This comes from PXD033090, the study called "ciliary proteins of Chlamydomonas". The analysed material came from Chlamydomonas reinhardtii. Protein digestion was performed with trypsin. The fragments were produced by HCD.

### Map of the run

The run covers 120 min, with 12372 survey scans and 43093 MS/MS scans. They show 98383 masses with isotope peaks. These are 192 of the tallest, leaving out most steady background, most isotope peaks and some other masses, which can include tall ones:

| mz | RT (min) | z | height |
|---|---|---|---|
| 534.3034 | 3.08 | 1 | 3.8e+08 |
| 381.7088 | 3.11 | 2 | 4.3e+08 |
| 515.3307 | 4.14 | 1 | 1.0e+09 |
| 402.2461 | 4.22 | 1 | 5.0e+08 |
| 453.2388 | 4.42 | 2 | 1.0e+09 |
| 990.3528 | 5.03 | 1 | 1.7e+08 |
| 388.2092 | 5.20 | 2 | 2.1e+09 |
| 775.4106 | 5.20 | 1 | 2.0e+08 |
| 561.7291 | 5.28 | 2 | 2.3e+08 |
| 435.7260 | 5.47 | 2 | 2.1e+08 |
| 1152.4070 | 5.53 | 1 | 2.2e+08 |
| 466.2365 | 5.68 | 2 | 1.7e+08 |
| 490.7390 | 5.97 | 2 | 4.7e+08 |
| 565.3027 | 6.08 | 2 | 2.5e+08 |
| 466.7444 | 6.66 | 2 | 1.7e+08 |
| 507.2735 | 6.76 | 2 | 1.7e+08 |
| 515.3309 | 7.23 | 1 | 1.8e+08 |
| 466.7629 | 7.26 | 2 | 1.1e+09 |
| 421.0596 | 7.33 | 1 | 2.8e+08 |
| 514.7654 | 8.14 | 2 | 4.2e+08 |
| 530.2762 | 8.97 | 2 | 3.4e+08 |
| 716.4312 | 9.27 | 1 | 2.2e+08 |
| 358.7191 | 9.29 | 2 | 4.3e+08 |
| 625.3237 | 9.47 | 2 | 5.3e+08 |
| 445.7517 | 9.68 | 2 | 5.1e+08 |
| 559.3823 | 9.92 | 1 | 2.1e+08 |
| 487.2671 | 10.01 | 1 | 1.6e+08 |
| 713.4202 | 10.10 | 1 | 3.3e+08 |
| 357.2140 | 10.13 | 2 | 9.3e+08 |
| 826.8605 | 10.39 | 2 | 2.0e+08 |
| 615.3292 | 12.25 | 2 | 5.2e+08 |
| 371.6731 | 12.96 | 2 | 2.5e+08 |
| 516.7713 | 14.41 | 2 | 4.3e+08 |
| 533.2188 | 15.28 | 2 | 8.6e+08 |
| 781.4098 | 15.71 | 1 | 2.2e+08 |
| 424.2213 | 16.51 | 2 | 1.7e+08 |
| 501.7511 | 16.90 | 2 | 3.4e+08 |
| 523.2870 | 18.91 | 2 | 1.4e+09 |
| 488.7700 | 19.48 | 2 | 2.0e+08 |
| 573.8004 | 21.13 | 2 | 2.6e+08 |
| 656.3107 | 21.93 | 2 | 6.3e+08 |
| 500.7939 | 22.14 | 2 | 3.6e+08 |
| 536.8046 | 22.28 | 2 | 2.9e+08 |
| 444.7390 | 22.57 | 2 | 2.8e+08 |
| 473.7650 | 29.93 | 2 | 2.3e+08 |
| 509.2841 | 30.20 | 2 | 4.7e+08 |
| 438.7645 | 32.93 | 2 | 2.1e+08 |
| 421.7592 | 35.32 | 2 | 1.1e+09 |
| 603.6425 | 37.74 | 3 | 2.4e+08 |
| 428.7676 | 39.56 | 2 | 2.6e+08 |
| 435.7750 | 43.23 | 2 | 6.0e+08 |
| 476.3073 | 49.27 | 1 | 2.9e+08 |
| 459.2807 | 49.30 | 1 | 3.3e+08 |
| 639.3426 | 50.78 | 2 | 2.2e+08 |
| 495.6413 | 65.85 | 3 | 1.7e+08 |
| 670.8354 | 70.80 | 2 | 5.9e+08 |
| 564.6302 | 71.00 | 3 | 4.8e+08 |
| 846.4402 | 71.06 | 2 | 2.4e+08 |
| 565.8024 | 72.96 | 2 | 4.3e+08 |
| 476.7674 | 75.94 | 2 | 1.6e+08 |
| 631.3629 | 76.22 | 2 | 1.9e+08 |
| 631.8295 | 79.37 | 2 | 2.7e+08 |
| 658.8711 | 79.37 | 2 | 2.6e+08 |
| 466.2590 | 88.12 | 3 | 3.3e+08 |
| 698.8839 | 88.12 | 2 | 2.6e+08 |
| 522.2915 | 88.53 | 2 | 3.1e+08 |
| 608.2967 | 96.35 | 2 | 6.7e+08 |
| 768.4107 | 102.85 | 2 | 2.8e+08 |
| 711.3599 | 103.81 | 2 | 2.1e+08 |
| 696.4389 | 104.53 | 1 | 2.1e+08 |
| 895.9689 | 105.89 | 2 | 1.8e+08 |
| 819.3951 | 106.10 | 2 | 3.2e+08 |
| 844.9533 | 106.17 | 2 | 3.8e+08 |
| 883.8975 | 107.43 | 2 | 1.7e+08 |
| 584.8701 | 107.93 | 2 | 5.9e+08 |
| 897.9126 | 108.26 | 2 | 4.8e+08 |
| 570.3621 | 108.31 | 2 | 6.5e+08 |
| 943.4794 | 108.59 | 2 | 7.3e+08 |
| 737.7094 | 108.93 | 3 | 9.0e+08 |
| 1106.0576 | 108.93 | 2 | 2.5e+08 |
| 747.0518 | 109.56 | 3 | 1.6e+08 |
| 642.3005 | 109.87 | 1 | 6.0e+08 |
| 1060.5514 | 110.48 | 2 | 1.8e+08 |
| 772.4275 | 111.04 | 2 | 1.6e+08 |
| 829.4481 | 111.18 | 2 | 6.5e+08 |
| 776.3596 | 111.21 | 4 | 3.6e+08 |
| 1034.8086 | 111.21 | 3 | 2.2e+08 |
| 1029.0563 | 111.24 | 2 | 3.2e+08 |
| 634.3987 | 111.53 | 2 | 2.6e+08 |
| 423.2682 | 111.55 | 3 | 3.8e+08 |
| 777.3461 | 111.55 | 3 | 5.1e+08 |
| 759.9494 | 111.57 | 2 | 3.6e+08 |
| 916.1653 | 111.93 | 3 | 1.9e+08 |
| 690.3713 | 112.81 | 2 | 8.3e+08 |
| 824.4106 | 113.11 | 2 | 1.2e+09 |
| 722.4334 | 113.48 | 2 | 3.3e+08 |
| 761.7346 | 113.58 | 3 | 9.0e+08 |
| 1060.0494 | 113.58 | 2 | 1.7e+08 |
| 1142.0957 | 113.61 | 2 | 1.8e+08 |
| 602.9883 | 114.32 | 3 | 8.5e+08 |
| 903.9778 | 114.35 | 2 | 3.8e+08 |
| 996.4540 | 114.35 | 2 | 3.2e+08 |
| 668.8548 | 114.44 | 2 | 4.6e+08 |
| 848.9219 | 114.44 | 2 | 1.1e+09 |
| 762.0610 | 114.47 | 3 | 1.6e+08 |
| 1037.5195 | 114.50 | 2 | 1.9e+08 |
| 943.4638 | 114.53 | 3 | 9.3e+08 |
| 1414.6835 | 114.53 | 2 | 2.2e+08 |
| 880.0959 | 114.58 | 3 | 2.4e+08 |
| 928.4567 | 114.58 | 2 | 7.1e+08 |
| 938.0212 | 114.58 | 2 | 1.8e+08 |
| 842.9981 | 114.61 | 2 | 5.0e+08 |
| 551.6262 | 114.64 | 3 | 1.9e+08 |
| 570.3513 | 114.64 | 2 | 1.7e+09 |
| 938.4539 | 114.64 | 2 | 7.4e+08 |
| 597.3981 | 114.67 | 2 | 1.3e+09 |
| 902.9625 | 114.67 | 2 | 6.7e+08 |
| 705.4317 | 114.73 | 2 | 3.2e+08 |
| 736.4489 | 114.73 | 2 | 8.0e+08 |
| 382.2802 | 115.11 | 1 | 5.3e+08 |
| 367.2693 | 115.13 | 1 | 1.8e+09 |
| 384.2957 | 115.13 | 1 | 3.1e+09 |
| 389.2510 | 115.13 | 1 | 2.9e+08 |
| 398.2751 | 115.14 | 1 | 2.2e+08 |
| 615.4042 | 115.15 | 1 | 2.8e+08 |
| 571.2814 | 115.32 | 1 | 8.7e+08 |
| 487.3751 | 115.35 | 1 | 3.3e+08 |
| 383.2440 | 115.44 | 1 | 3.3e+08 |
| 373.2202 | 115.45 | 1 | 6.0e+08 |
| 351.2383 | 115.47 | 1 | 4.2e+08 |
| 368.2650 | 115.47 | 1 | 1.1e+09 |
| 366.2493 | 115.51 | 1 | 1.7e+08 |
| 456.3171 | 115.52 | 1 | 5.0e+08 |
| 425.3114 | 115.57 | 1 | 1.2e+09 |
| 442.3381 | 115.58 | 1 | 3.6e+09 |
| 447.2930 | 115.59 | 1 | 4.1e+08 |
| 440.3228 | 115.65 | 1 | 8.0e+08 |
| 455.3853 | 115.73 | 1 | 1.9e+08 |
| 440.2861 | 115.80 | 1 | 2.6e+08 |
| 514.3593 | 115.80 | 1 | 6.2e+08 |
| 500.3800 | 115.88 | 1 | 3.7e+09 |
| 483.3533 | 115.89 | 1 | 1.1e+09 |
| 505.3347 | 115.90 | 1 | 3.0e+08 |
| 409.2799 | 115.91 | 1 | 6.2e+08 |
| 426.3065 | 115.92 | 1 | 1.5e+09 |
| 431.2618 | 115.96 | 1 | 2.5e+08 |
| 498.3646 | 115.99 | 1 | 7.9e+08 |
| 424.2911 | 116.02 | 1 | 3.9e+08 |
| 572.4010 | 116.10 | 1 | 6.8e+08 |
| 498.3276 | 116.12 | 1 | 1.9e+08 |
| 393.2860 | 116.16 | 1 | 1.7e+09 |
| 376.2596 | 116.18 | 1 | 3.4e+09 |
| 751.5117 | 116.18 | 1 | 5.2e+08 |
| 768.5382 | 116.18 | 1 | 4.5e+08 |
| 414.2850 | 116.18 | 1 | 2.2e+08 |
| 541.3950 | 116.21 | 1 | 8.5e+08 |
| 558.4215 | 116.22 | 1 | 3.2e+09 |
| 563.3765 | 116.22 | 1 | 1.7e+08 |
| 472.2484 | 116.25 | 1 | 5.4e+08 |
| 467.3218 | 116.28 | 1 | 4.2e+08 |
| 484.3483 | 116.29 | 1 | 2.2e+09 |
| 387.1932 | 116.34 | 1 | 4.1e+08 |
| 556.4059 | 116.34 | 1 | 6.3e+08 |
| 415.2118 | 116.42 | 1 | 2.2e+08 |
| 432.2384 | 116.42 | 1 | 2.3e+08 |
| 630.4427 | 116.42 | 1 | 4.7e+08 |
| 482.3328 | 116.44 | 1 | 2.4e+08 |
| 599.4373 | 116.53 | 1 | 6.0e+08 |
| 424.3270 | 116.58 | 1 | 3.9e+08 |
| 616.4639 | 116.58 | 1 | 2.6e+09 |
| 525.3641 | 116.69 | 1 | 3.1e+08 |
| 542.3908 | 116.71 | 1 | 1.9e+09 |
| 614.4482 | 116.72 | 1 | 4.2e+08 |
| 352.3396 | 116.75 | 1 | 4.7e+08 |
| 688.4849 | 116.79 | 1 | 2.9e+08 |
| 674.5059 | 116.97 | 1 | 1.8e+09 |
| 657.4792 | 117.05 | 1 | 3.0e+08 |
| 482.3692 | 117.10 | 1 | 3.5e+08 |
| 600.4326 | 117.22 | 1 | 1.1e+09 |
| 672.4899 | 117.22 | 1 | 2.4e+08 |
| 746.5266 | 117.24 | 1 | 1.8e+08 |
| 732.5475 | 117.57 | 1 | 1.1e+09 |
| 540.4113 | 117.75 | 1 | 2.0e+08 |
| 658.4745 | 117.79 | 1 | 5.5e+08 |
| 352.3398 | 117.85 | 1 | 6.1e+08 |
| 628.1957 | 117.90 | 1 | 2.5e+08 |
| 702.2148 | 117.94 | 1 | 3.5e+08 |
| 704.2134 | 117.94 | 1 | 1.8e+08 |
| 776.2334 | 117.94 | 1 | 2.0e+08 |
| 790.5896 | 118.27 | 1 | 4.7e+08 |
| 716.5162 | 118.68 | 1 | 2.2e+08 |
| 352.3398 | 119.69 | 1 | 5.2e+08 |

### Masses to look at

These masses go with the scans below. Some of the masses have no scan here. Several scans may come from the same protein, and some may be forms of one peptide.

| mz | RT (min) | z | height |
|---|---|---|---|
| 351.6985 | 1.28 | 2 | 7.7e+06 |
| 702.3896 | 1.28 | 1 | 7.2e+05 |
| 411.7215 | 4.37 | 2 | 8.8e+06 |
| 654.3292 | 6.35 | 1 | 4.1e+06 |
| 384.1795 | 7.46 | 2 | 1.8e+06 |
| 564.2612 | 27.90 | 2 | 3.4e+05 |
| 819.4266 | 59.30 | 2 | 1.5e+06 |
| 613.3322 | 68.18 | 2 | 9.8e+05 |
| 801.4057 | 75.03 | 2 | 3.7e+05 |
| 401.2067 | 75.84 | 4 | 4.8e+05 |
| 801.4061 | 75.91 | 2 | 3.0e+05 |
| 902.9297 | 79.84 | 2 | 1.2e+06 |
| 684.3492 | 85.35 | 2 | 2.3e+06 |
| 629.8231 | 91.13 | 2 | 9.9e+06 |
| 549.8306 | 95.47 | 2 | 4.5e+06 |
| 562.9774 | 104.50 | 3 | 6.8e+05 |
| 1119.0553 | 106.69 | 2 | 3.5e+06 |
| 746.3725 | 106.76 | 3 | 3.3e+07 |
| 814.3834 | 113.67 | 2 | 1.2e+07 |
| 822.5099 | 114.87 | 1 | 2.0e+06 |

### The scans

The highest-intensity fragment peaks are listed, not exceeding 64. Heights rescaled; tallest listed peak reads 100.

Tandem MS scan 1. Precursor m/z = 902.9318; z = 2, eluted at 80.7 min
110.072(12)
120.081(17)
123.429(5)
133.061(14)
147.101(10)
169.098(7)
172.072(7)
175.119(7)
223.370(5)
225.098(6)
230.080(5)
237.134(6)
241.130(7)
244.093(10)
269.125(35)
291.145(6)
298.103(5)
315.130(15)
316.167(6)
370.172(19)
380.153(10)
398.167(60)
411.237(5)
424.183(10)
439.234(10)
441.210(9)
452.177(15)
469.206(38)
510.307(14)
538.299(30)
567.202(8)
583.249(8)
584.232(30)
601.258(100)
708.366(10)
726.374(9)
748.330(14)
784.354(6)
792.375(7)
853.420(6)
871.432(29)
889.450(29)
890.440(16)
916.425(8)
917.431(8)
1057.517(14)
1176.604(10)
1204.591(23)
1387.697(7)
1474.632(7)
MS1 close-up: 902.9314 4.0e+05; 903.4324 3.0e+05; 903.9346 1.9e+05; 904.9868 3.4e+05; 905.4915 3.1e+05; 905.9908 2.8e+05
Suggested sequence: LTSHVSTYPAFPGNEAN - 0.90
From: Flagellar radial spoke protein 4 (RSP4, Q01656)
Peak annotations: 133.061 (y1+); 601.258 (y6+); 748.330 (y7+); 916.425 (y9+); 439.234 (b4+); 538.299 (b5+); 726.374 (b7+); 889.450 (b8+); 1057.517 (b10+); 1204.591 (b11+); 315.130 (y3-H2O+); 583.249 (y6-H2O+); 584.232 (y6-NH3+); 708.366 (b7-H2O+); 871.432 (b8-H2O+); 792.375 (b15-H2O++); 411.237 (a4+); 510.307 (a5+); 1176.604 (a11+); 169.098 (int. PA); 172.072 (int. GN); 225.098 (int. SH); 237.134 (int. HV); 244.093 (int. NE); 269.125 (int. PGN); 316.167 (int. PAF); 398.167 (int. PGNE); 469.206 (int. PGNEA); 110.072 (immonium H); 120.081 (immonium F); 917.431 (y9+ iso1)

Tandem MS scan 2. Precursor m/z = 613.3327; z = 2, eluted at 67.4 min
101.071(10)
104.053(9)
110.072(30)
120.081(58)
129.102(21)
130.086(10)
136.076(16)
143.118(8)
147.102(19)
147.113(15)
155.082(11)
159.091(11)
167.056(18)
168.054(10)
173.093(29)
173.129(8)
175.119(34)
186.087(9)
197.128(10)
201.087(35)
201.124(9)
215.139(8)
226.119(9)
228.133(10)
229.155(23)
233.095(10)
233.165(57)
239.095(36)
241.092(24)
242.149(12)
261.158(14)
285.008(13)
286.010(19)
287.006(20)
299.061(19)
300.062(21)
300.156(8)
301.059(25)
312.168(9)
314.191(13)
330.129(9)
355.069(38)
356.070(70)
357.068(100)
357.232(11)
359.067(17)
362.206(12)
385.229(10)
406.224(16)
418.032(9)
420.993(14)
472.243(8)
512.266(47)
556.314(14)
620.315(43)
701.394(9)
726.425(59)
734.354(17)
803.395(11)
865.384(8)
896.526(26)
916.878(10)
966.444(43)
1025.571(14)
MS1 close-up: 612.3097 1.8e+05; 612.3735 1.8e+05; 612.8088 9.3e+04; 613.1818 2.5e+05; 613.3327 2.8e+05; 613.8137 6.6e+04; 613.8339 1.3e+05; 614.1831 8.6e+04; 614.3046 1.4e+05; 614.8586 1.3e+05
Suggested sequence: AEEGLLGGVAGPR - 0.90
From: Flagellar associated protein (CHLRE_02g077600v5, A0A2K3E0D7)
Peak annotations: 175.119 (y1+); 556.314 (y6+); 726.425 (y8+); 896.526 (y10+); 1025.571 (y11+); 201.087 (b2+); 330.129 (b3+); 312.168 (y3-NH3+); 173.093 (a2+)

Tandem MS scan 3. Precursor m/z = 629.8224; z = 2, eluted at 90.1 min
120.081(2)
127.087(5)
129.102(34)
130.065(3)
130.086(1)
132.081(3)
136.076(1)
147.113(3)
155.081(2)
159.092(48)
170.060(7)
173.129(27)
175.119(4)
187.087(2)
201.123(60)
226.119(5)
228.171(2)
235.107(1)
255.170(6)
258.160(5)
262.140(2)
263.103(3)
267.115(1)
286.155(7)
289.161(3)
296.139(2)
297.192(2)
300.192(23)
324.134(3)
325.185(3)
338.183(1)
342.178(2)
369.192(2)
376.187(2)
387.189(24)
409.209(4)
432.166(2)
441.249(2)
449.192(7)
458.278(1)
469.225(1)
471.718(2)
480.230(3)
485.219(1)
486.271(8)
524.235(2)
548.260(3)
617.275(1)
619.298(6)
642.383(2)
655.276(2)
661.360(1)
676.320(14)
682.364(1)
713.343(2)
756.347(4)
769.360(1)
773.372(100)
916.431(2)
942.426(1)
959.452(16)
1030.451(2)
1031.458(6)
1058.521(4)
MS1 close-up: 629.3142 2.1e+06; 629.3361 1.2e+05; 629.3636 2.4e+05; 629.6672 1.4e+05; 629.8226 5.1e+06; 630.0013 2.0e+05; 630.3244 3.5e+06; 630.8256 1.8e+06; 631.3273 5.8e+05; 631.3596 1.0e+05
Suggested sequence: SLVWPGAVC(cam)GGR - 0.99
From: Flagellar radial spoke protein 4 (RSP4, Q01656)
Peak annotations: 175.119 (y1+); 289.161 (y3+); 449.192 (y4+); 548.260 (y5+); 619.298 (y6+); 676.320 (y7+); 773.372 (y8+); 387.189 (y8++); 959.452 (y9+); 480.230 (y9++); 1058.521 (y10+); 201.123 (b2+); 300.192 (b3+); 486.271 (b4+); 432.166 (y4-NH3+); 756.347 (y8-NH3+); 942.426 (y9-NH3+); 471.718 (y9-NH3++); 173.129 (a2+); 458.278 (a4+); 127.087 (int. PG-CO); 155.081 (int. PG); 226.119 (int. PGA); 258.160 (int. VW-CO); 286.155 (int. VW); 325.185 (int. PGAV); 485.219 (int. PGAVC(cam)); 159.092 (immonium W)

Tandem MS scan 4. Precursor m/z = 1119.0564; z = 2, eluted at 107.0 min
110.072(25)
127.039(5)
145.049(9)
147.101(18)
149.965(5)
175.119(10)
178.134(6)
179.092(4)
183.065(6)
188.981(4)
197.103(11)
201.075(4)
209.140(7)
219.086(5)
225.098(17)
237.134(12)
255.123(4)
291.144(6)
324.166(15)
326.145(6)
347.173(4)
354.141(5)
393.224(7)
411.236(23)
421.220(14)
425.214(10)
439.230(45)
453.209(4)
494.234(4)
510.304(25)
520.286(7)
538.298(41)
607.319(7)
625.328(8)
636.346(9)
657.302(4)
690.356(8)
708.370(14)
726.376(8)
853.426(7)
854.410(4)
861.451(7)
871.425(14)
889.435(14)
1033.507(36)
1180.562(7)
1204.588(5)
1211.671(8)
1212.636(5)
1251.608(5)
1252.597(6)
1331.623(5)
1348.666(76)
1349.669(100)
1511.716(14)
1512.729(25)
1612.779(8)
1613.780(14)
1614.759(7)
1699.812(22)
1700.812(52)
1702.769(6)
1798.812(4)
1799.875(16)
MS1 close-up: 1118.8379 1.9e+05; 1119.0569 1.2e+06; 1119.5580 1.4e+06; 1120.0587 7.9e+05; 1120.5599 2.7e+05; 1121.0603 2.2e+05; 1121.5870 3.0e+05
Compared with scan 1, the neutral mass is about 432.25 Da heavier. Recurring here: scan 1's b4+, b5+, b7+, b8+ and b11+. Shifted by that mass: that scan's y6+ to 1033.507 (y9+ here), y7+ to 1180.562 (y10+ here), y9+ to 1348.666 (y12+ here).
Suggested sequence: LTSHVSTYPAFPGNEANYLR - 0.99
From: Flagellar radial spoke protein 4 (RSP4, Q01656)
Peak annotations: 175.119 (y1+); 636.346 (y5+); 1033.507 (y9+); 1180.562 (y10+); 1251.608 (y11+); 1348.666 (y12+); 1511.716 (y13+); 1612.779 (y14+); 1699.812 (y15+); 439.230 (b4+); 538.298 (b5+); 625.328 (b6+); 726.376 (b7+); 889.435 (b8+); 1204.588 (b11+); 1331.623 (y12-NH3+); 421.220 (b4-H2O+); 520.286 (b5-H2O+); 607.319 (b6-H2O+); 708.370 (b7-H2O+); 871.425 (b8-H2O+); 411.236 (a4+); 510.304 (a5+); 861.451 (a8+); 197.103 (int. SH-CO); 209.140 (int. HV-CO); 225.098 (int. SH); 237.134 (int. HV); 324.166 (int. SHV); 326.145 (int. TSH); 425.214 (int. TSHV); 110.072 (immonium H); 1349.669 (y12+ iso1); 1613.780 (y14+ iso1)

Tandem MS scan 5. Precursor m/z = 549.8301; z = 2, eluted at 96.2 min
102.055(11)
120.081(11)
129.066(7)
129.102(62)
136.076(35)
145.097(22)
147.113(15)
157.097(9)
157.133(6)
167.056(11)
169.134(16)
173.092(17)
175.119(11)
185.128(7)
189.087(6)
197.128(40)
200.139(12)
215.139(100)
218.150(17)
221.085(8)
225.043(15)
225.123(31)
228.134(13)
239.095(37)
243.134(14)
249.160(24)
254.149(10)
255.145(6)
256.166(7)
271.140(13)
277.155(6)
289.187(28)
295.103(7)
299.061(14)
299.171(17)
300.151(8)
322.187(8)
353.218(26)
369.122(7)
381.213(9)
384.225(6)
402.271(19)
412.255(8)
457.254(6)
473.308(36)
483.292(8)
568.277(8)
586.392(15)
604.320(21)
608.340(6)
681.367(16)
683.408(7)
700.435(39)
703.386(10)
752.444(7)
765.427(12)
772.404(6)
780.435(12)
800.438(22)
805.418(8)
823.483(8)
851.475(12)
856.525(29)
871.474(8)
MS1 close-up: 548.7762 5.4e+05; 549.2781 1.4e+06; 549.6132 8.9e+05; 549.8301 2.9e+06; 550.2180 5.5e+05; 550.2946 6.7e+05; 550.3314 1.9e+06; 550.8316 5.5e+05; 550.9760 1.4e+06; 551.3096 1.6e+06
Suggested sequence: ELGVNIALAAK - 0.99
From: Flagellar radial spoke protein 4 (RSP4, Q01656)
Peak annotations: 147.113 (y1+); 218.150 (y2+); 289.187 (y3+); 402.271 (y4+); 473.308 (y5+); 586.392 (y6+); 700.435 (y7+); 856.525 (y9+); 243.134 (b2+); 129.102 (y1-H2O+); 200.139 (y2-H2O+); 683.408 (y7-NH3+); 225.123 (b2-H2O+); 381.213 (b4-H2O+); 608.340 (b6-H2O+); 102.055 (a1+); 215.139 (a2+); 256.166 (int. ALA); 271.140 (int. GVN); 299.171 (int. NIA); 384.225 (int. LGVN); 412.255 (int. NIAL)

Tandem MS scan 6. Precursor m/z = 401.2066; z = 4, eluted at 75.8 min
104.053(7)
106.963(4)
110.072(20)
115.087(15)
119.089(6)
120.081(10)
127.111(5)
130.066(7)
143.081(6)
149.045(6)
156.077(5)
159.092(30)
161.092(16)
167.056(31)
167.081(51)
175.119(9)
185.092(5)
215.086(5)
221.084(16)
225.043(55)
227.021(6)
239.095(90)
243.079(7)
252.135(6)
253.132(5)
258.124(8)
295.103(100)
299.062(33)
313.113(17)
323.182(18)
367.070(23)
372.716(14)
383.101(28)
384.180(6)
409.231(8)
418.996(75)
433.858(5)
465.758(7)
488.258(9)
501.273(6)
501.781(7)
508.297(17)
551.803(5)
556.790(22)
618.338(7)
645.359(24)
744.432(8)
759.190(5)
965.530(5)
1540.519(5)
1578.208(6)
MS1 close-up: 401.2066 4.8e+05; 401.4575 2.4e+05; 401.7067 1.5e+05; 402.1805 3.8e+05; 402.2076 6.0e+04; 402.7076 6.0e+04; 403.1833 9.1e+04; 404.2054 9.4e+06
Suggested sequence: EMAAPTAWVHVRPH - 0.99
From: Flagellar radial spoke protein 4 (RSP4, Q01656)
Peak annotations: 156.077 (y1+); 253.132 (y2+); 409.231 (y3+); 508.297 (y4+); 645.359 (y5+); 323.182 (y5++); 744.432 (y6+); 372.716 (y6++); 465.758 (y7++); 501.273 (y8++); 551.803 (y9++); 243.079 (b2-H2O+); 104.053 (immonium M); 110.072 (immonium H); 159.092 (immonium W)

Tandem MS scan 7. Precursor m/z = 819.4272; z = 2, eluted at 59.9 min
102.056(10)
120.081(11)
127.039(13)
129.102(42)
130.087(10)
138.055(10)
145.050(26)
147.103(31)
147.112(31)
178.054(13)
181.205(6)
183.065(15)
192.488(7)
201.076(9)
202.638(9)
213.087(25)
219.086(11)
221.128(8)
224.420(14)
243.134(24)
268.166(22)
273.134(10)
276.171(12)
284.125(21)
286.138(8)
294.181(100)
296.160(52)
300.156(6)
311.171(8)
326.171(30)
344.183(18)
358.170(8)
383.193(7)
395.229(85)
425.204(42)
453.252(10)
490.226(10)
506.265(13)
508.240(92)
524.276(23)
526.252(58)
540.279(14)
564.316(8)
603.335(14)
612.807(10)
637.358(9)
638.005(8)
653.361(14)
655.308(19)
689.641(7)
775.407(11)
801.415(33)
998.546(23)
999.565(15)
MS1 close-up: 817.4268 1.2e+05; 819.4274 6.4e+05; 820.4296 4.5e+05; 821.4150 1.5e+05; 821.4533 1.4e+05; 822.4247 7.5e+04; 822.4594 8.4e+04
Suggested sequence: unassigned

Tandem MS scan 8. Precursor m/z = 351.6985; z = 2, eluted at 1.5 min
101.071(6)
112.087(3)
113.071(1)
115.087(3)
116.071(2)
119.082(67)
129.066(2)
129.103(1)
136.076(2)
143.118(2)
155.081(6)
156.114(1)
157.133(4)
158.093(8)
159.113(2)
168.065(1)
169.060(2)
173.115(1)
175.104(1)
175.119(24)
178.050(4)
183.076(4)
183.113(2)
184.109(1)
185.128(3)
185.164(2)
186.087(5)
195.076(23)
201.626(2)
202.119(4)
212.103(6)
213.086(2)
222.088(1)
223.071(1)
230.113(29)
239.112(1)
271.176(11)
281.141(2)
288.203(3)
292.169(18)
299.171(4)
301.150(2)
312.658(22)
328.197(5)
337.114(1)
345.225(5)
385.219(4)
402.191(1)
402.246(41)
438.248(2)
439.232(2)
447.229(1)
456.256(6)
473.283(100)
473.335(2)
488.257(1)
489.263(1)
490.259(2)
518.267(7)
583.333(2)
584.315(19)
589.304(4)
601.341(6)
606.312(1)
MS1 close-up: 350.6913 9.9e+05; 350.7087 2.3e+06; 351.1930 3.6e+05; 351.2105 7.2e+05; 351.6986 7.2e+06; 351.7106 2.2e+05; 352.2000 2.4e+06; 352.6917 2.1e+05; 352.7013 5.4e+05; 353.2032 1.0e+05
Suggested sequence: TQAGGLR - 0.99
From: Flagellar radial spoke protein 4 (RSP4, Q01656)
Peak annotations: 175.119 (y1+); 288.203 (y2+); 345.225 (y3+); 402.246 (y4+); 201.626 (y4++); 473.283 (y5+); 601.341 (y6+); 230.113 (b2+); 301.150 (b3+); 158.093 (y1-NH3+); 271.176 (y2-NH3+); 328.197 (y3-NH3+); 385.219 (y4-NH3+); 456.256 (y5-NH3+); 584.315 (y6-NH3+); 212.103 (b2-H2O+); 213.086 (b2-NH3+); 202.119 (a2+); 129.066 (int. AG); 186.087 (int. AGG); 299.171 (int. AGGL); 101.071 (immonium Q); 112.087 (immonium R-NH3)

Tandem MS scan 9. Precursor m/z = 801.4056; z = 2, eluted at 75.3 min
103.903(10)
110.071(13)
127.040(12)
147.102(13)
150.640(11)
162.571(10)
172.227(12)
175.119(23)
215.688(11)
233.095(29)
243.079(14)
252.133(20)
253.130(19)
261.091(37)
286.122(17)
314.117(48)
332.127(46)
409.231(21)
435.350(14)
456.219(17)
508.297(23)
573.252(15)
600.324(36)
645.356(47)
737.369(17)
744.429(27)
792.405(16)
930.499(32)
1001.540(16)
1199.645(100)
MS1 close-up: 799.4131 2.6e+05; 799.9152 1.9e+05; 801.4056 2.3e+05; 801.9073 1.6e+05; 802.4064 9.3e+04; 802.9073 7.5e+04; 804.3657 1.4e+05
The same neutral mass as scan 6, in a different charge state. Recurring here: scan 6's y2+, y3+, y4+, y5+ and y6+.
Suggested sequence: EMAAPTAWVHVRPH - 0.99
From: Flagellar radial spoke protein 4 (RSP4, Q01656)
Peak annotations: 253.130 (y2+); 409.231 (y3+); 508.297 (y4+); 645.356 (y5+); 744.429 (y6+); 930.499 (y7+); 1001.540 (y8+); 1199.645 (y10+); 600.324 (y10++); 261.091 (b2+); 332.127 (b3+); 243.079 (b2-H2O+); 314.117 (b3-H2O+); 233.095 (a2+); 792.405 (p-H2O++); 110.071 (immonium H)

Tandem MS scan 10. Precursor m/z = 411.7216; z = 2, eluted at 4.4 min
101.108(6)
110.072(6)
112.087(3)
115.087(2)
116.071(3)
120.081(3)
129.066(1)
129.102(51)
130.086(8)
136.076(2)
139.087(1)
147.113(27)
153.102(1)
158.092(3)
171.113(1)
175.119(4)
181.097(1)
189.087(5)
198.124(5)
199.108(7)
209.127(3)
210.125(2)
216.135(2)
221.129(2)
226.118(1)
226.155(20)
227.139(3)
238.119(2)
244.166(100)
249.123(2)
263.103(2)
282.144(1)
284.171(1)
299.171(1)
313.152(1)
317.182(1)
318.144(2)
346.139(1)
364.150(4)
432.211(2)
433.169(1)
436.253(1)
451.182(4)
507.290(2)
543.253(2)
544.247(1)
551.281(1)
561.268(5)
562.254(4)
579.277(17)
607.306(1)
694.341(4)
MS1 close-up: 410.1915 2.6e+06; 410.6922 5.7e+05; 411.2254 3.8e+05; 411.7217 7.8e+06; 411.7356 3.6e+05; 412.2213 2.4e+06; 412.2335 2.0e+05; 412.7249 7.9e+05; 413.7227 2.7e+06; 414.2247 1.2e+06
Suggested sequence: KSTFDPK - 0.99
From: Flagellar radial spoke protein 4 (RSP4, Q01656)
Peak annotations: 147.113 (y1+); 244.166 (y2+); 607.306 (y5+); 694.341 (y6+); 216.135 (b2+); 317.182 (b3+); 579.277 (b5+); 129.102 (y1-H2O+); 130.086 (y1-NH3+); 226.155 (y2-H2O+); 227.139 (y2-NH3+); 198.124 (b2-H2O+); 199.108 (b2-NH3+); 299.171 (b3-H2O+); 561.268 (b5-H2O+); 562.254 (b5-NH3+); 101.108 (a1+); 551.281 (a5+); 189.087 (int. ST); 221.129 (int. TF-CO); 249.123 (int. TF); 263.103 (int. FD); 346.139 (int. TFD-H2O); 364.150 (int. TFD); 451.182 (int. STFD); 120.081 (immonium F)

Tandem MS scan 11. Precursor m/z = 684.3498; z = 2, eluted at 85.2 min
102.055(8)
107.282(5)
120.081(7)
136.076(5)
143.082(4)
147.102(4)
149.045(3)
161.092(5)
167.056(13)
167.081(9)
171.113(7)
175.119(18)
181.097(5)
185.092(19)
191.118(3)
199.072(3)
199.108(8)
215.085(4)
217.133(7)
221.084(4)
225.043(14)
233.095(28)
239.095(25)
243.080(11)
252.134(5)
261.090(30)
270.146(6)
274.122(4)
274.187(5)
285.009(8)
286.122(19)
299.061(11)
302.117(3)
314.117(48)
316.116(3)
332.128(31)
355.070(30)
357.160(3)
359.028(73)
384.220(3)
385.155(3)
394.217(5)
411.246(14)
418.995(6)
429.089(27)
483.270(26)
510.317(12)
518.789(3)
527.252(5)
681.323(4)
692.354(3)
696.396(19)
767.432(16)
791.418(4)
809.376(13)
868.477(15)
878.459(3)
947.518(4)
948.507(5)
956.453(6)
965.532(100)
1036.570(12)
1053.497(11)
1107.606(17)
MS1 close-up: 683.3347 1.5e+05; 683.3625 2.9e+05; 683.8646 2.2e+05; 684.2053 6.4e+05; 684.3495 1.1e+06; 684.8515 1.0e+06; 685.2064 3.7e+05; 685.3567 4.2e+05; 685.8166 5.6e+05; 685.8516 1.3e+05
Against scan 9, the neutral mass is about 234.11 Da lighter. The peaks in common include scan 9's b2+ and b3+. Moved by the same mass: scan 9's y3+ to 175.119 (y1+ here), y4+ to 274.187 (y2+ here), y5+ to 411.246 (y3+ here), y6+ to 510.317 (y4+ here), y7+ to 696.396 (y5+ here).
Suggested sequence: EMAAPTAWVHVR - 0.99
From: Flagellar radial spoke protein 4 (RSP4, Q01656)
Peak annotations: 175.119 (y1+); 274.187 (y2+); 411.246 (y3+); 510.317 (y4+); 696.396 (y5+); 767.432 (y6+); 384.220 (y6++); 868.477 (y7+); 965.532 (y8+); 483.270 (y8++); 1036.570 (y9+); 518.789 (y9++); 1107.606 (y10+); 261.090 (b2+); 332.128 (b3+); 394.217 (y3-NH3+); 947.518 (y8-H2O+); 948.507 (y8-NH3+); 243.080 (b2-H2O+); 314.117 (b3-H2O+); 385.155 (b4-H2O+); 102.055 (a1+); 233.095 (a2+); 143.082 (int. AA); 171.113 (int. PT-CO); 181.097 (int. PT-H2O); 199.108 (int. PT); 252.134 (int. APT-H2O); 270.146 (int. APT); 274.122 (int. MAA); 692.354 (int. PTAWVH)

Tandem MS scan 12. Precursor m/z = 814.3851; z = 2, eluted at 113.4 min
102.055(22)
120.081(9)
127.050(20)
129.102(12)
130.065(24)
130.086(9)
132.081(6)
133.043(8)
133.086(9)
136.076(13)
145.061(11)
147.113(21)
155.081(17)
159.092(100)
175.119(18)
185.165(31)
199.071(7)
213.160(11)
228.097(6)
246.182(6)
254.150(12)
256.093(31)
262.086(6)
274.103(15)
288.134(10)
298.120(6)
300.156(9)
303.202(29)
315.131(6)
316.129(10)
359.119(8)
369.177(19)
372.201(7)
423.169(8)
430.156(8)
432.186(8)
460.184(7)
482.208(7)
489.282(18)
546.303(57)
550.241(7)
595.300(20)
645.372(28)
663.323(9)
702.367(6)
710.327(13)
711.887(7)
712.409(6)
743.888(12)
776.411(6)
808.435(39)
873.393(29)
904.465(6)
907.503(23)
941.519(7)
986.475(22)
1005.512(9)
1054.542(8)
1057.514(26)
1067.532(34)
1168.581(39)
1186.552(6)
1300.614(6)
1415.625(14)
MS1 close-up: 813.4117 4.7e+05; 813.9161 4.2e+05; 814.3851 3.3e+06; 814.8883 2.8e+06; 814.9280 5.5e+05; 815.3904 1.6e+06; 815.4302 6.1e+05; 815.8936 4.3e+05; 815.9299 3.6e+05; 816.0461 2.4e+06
Suggested sequence: GSEWTC(cam)VYVGWGVK - 0.99
From: Flagellar radial spoke protein 4 (RSP4, Q01656)
Peak annotations: 147.113 (y1+); 246.182 (y2+); 303.202 (y3+); 489.282 (y4+); 546.303 (y5+); 645.372 (y6+); 808.435 (y7+); 907.503 (y8+); 1067.532 (y9+); 1168.581 (y10+); 145.061 (b2+); 274.103 (b3+); 460.184 (b4+); 129.102 (y1-H2O+); 130.086 (y1-NH3+); 127.050 (b2-H2O+); 256.093 (b3-H2O+); 432.186 (a4+); 262.086 (int. TC(cam)); 288.134 (int. WT); 298.120 (int. EW-H2O); 316.129 (int. EW); 423.169 (int. C(cam)VY); 102.055 (immonium E); 133.043 (immonium C(cam)); 136.076 (immonium Y); 159.092 (immonium W)

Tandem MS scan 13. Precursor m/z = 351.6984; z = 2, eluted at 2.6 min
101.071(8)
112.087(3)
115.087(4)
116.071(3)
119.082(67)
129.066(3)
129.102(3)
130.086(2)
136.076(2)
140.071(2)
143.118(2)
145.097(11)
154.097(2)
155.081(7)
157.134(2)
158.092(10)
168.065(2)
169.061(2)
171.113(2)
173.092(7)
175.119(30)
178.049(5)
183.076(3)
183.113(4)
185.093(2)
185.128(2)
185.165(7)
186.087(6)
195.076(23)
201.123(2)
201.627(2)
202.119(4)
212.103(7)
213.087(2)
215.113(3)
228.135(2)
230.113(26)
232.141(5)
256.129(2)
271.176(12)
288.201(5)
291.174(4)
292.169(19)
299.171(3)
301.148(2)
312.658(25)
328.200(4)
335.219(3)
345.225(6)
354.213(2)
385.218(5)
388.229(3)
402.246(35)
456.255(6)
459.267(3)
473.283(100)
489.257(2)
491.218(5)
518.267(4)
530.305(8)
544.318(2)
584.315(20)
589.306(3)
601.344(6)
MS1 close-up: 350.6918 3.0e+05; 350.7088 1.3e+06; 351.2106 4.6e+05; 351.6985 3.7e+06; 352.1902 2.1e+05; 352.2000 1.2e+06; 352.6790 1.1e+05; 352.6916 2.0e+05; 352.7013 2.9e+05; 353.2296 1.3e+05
Same precursor as scan 8. Recurring here: that scan's b3+, y1+, y2+, y3+, y4+, y4++, y5+ and y6+.
Suggested sequence: TQAGGLR - 0.99
From: Flagellar radial spoke protein 4 (RSP4, Q01656)
Peak annotations: 175.119 (y1+); 288.201 (y2+); 345.225 (y3+); 402.246 (y4+); 201.627 (y4++); 473.283 (y5+); 601.344 (y6+); 230.113 (b2+); 301.148 (b3+); 158.092 (y1-NH3+); 271.176 (y2-NH3+); 328.200 (y3-NH3+); 385.218 (y4-NH3+); 456.255 (y5-NH3+); 584.315 (y6-NH3+); 212.103 (b2-H2O+); 213.087 (b2-NH3+); 202.119 (a2+); 129.066 (int. AG); 143.118 (int. GL-CO); 171.113 (int. GL); 186.087 (int. AGG); 228.135 (int. GGL); 299.171 (int. AGGL); 101.071 (immonium Q); 112.087 (immonium R-NH3)

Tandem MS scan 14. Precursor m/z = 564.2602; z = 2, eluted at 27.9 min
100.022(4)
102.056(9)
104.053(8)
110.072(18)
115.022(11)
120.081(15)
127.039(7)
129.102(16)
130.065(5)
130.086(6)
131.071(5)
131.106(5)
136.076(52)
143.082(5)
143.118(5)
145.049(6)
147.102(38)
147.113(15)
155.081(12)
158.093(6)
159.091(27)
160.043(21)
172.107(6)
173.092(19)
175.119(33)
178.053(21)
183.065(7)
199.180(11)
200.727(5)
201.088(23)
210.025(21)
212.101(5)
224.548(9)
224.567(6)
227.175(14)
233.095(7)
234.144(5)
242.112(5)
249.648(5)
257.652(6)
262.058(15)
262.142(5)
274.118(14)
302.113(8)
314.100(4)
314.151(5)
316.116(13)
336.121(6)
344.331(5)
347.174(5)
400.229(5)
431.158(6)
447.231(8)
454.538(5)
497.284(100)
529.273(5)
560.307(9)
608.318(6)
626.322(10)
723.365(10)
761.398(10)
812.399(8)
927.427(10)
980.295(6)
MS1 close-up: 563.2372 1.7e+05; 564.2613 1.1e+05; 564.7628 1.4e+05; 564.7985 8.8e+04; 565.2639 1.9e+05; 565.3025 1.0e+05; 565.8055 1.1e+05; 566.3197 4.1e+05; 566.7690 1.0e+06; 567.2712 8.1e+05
Suggested sequence: AEDWEPPAGR - 0.99
From: Flagellar radial spoke protein 4 (RSP4, Q01656)
Peak annotations: 175.119 (y1+); 400.229 (y4+); 497.284 (y5+); 626.322 (y6+); 812.399 (y7+); 927.427 (y8+); 201.088 (b2+); 316.116 (b3+); 158.093 (y1-NH3+); 608.318 (y6-H2O+); 173.092 (a2+); 431.158 (int. EDW); 102.056 (immonium E); 159.091 (immonium W)

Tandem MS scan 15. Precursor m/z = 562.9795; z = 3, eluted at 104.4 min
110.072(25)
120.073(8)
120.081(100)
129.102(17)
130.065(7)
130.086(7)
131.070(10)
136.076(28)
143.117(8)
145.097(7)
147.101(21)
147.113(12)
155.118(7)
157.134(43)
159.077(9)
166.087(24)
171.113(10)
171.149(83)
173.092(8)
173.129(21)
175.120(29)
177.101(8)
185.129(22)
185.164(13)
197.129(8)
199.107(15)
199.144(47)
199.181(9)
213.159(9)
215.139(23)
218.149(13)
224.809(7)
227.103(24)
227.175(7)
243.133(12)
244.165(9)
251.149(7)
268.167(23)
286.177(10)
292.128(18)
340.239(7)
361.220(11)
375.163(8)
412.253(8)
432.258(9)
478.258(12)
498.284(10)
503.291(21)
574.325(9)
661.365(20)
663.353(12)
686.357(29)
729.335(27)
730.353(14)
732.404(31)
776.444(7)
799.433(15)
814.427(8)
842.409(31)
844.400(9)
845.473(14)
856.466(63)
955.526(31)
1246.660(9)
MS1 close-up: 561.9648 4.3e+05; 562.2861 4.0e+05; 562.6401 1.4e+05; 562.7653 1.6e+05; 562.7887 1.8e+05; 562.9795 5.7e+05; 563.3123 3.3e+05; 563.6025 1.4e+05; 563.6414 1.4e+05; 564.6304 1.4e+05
Suggested sequence: VVLESGFVGISTHVSR - 0.99
From: Flagellar associated protein (CHLRE_02g077600v5, A0A2K3E0D7)
Peak annotations: 175.120 (y1+); 361.220 (y3+); 498.284 (y4+); 686.357 (y6+); 799.433 (y7+); 856.466 (y8+); 955.526 (y9+); 1246.660 (y12+); 199.144 (b2+); 732.404 (b7+); 171.149 (a2+); 143.117 (int. GI-CO); 171.113 (int. GI); 185.164 (int. VL-CO); 213.159 (int. VL); 215.139 (int. LE-CO); 243.133 (int. LE); 292.128 (int. SGF); 110.072 (immonium H); 120.081 (immonium F)
Apparently also in the isolation window: RPTMDQILASAAVASR (3+, m/z 562.97): 432.258 (y4+); 503.291 (y5+); 661.365 (y7+); 729.335 (b6+)

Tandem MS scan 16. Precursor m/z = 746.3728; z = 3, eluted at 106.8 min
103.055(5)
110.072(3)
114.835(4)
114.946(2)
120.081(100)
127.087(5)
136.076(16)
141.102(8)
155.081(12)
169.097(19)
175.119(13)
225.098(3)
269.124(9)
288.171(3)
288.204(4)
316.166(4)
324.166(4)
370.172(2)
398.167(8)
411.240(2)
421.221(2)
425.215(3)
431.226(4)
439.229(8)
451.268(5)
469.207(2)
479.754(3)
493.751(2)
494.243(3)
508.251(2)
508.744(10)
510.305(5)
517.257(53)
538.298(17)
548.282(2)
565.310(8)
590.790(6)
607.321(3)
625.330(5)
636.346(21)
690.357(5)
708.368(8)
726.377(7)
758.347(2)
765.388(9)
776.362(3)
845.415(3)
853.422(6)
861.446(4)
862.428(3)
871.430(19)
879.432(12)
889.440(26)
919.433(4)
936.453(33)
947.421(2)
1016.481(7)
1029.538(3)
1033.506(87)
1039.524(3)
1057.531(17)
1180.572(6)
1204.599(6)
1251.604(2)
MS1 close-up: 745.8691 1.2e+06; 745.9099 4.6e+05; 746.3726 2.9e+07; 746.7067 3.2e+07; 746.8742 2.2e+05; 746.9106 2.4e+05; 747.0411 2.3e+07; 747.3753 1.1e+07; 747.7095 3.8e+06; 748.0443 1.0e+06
Same neutral mass as scan 4, at another charge and at about the same time. The peaks in common include that scan's b7+, b8+, b11+, y1+, y5+, y9+, y10+ and y11+.
Suggested sequence: LTSHVSTYPAFPGNEANYLR - 0.99
From: Flagellar radial spoke protein 4 (RSP4, Q01656)
Peak annotations: 175.119 (y1+); 288.204 (y2+); 451.268 (y3+); 565.310 (y4+); 636.346 (y5+); 765.388 (y6+); 879.432 (y7+); 936.453 (y8+); 1033.506 (y9+); 517.257 (y9++); 1180.572 (y10+); 590.790 (y10++); 1251.604 (y11+); 439.229 (b4+); 538.298 (b5+); 625.330 (b6+); 726.377 (b7+); 889.440 (b8+); 493.751 (b9++); 1057.531 (b10+); 1204.599 (b11+); 548.282 (y4-NH3+); 919.433 (y8-NH3+); 1016.481 (y9-NH3+); 508.251 (y9-H2O++); 508.744 (y9-NH3++); 421.221 (b4-H2O+); 607.321 (b6-H2O+); 708.368 (b7-H2O+); 871.430 (b8-H2O+); 1039.524 (b10-H2O+); 510.305 (a5+); 861.446 (a8+); 1029.538 (a10+); 127.087 (int. PG-CO); 141.102 (int. PA-CO); 155.081 (int. PG); 169.097 (int. PA); 225.098 (int. SH); 269.124 (int. PGN); 316.166 (int. PAF); 324.166 (int. SHV); 398.167 (int. PGNE); 425.215 (int. TSHV); 469.207 (int. PGNEA); 110.072 (immonium H); 120.081 (immonium F); 136.076 (immonium Y)

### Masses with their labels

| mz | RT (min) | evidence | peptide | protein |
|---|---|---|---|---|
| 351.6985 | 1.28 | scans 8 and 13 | TQAGGLR | RSP4 |
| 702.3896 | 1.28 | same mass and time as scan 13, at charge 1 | TQAGGLR | RSP4 |
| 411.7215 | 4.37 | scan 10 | KSTFDPK | RSP4 |
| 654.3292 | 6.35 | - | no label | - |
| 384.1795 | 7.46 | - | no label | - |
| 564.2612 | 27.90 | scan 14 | AEDWEPPAGR | RSP4 |
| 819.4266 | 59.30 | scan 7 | no label | - |
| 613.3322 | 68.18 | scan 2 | AEEGLLGGVAGPR | Flagellar associated protein (A0A2K3E0D7) |
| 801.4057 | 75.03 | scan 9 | EMAAPTAWVHVRPH | RSP4 |
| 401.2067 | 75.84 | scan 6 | EMAAPTAWVHVRPH | RSP4 |
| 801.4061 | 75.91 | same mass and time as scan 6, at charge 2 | EMAAPTAWVHVRPH | RSP4 |
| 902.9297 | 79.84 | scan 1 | LTSHVSTYPAFPGNEAN | RSP4 |
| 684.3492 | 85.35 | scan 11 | EMAAPTAWVHVR | RSP4 |
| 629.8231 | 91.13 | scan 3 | SLVWPGAVC(cam)GGR | RSP4 |
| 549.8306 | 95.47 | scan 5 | ELGVNIALAAK | RSP4 |
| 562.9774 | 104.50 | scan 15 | VVLESGFVGISTHVSR | Flagellar associated protein (A0A2K3E0D7) |
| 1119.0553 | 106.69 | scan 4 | LTSHVSTYPAFPGNEANYLR | RSP4 |
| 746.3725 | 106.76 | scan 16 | LTSHVSTYPAFPGNEANYLR | RSP4 |
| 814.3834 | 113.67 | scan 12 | GSEWTC(cam)VYVGWGVK | RSP4 |
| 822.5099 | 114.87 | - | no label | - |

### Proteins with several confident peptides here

- Scans 1, 3, 4, 5, 6, 8, 9, 10, 11, 12, 13, 14 and 16: 10 peptides of Flagellar radial spoke protein 4 (RSP4, Q01656). These scans cover residues 56-62, 131-141, 253-272, 302-325 and 390-422 of its 465 residues.
- Scans 2 and 15: 2 peptides of Flagellar associated protein (CHLRE_02g077600v5, A0A2K3E0D7). These scans cover residues 1435-1447 and 1683-1698 of its 1939 residues.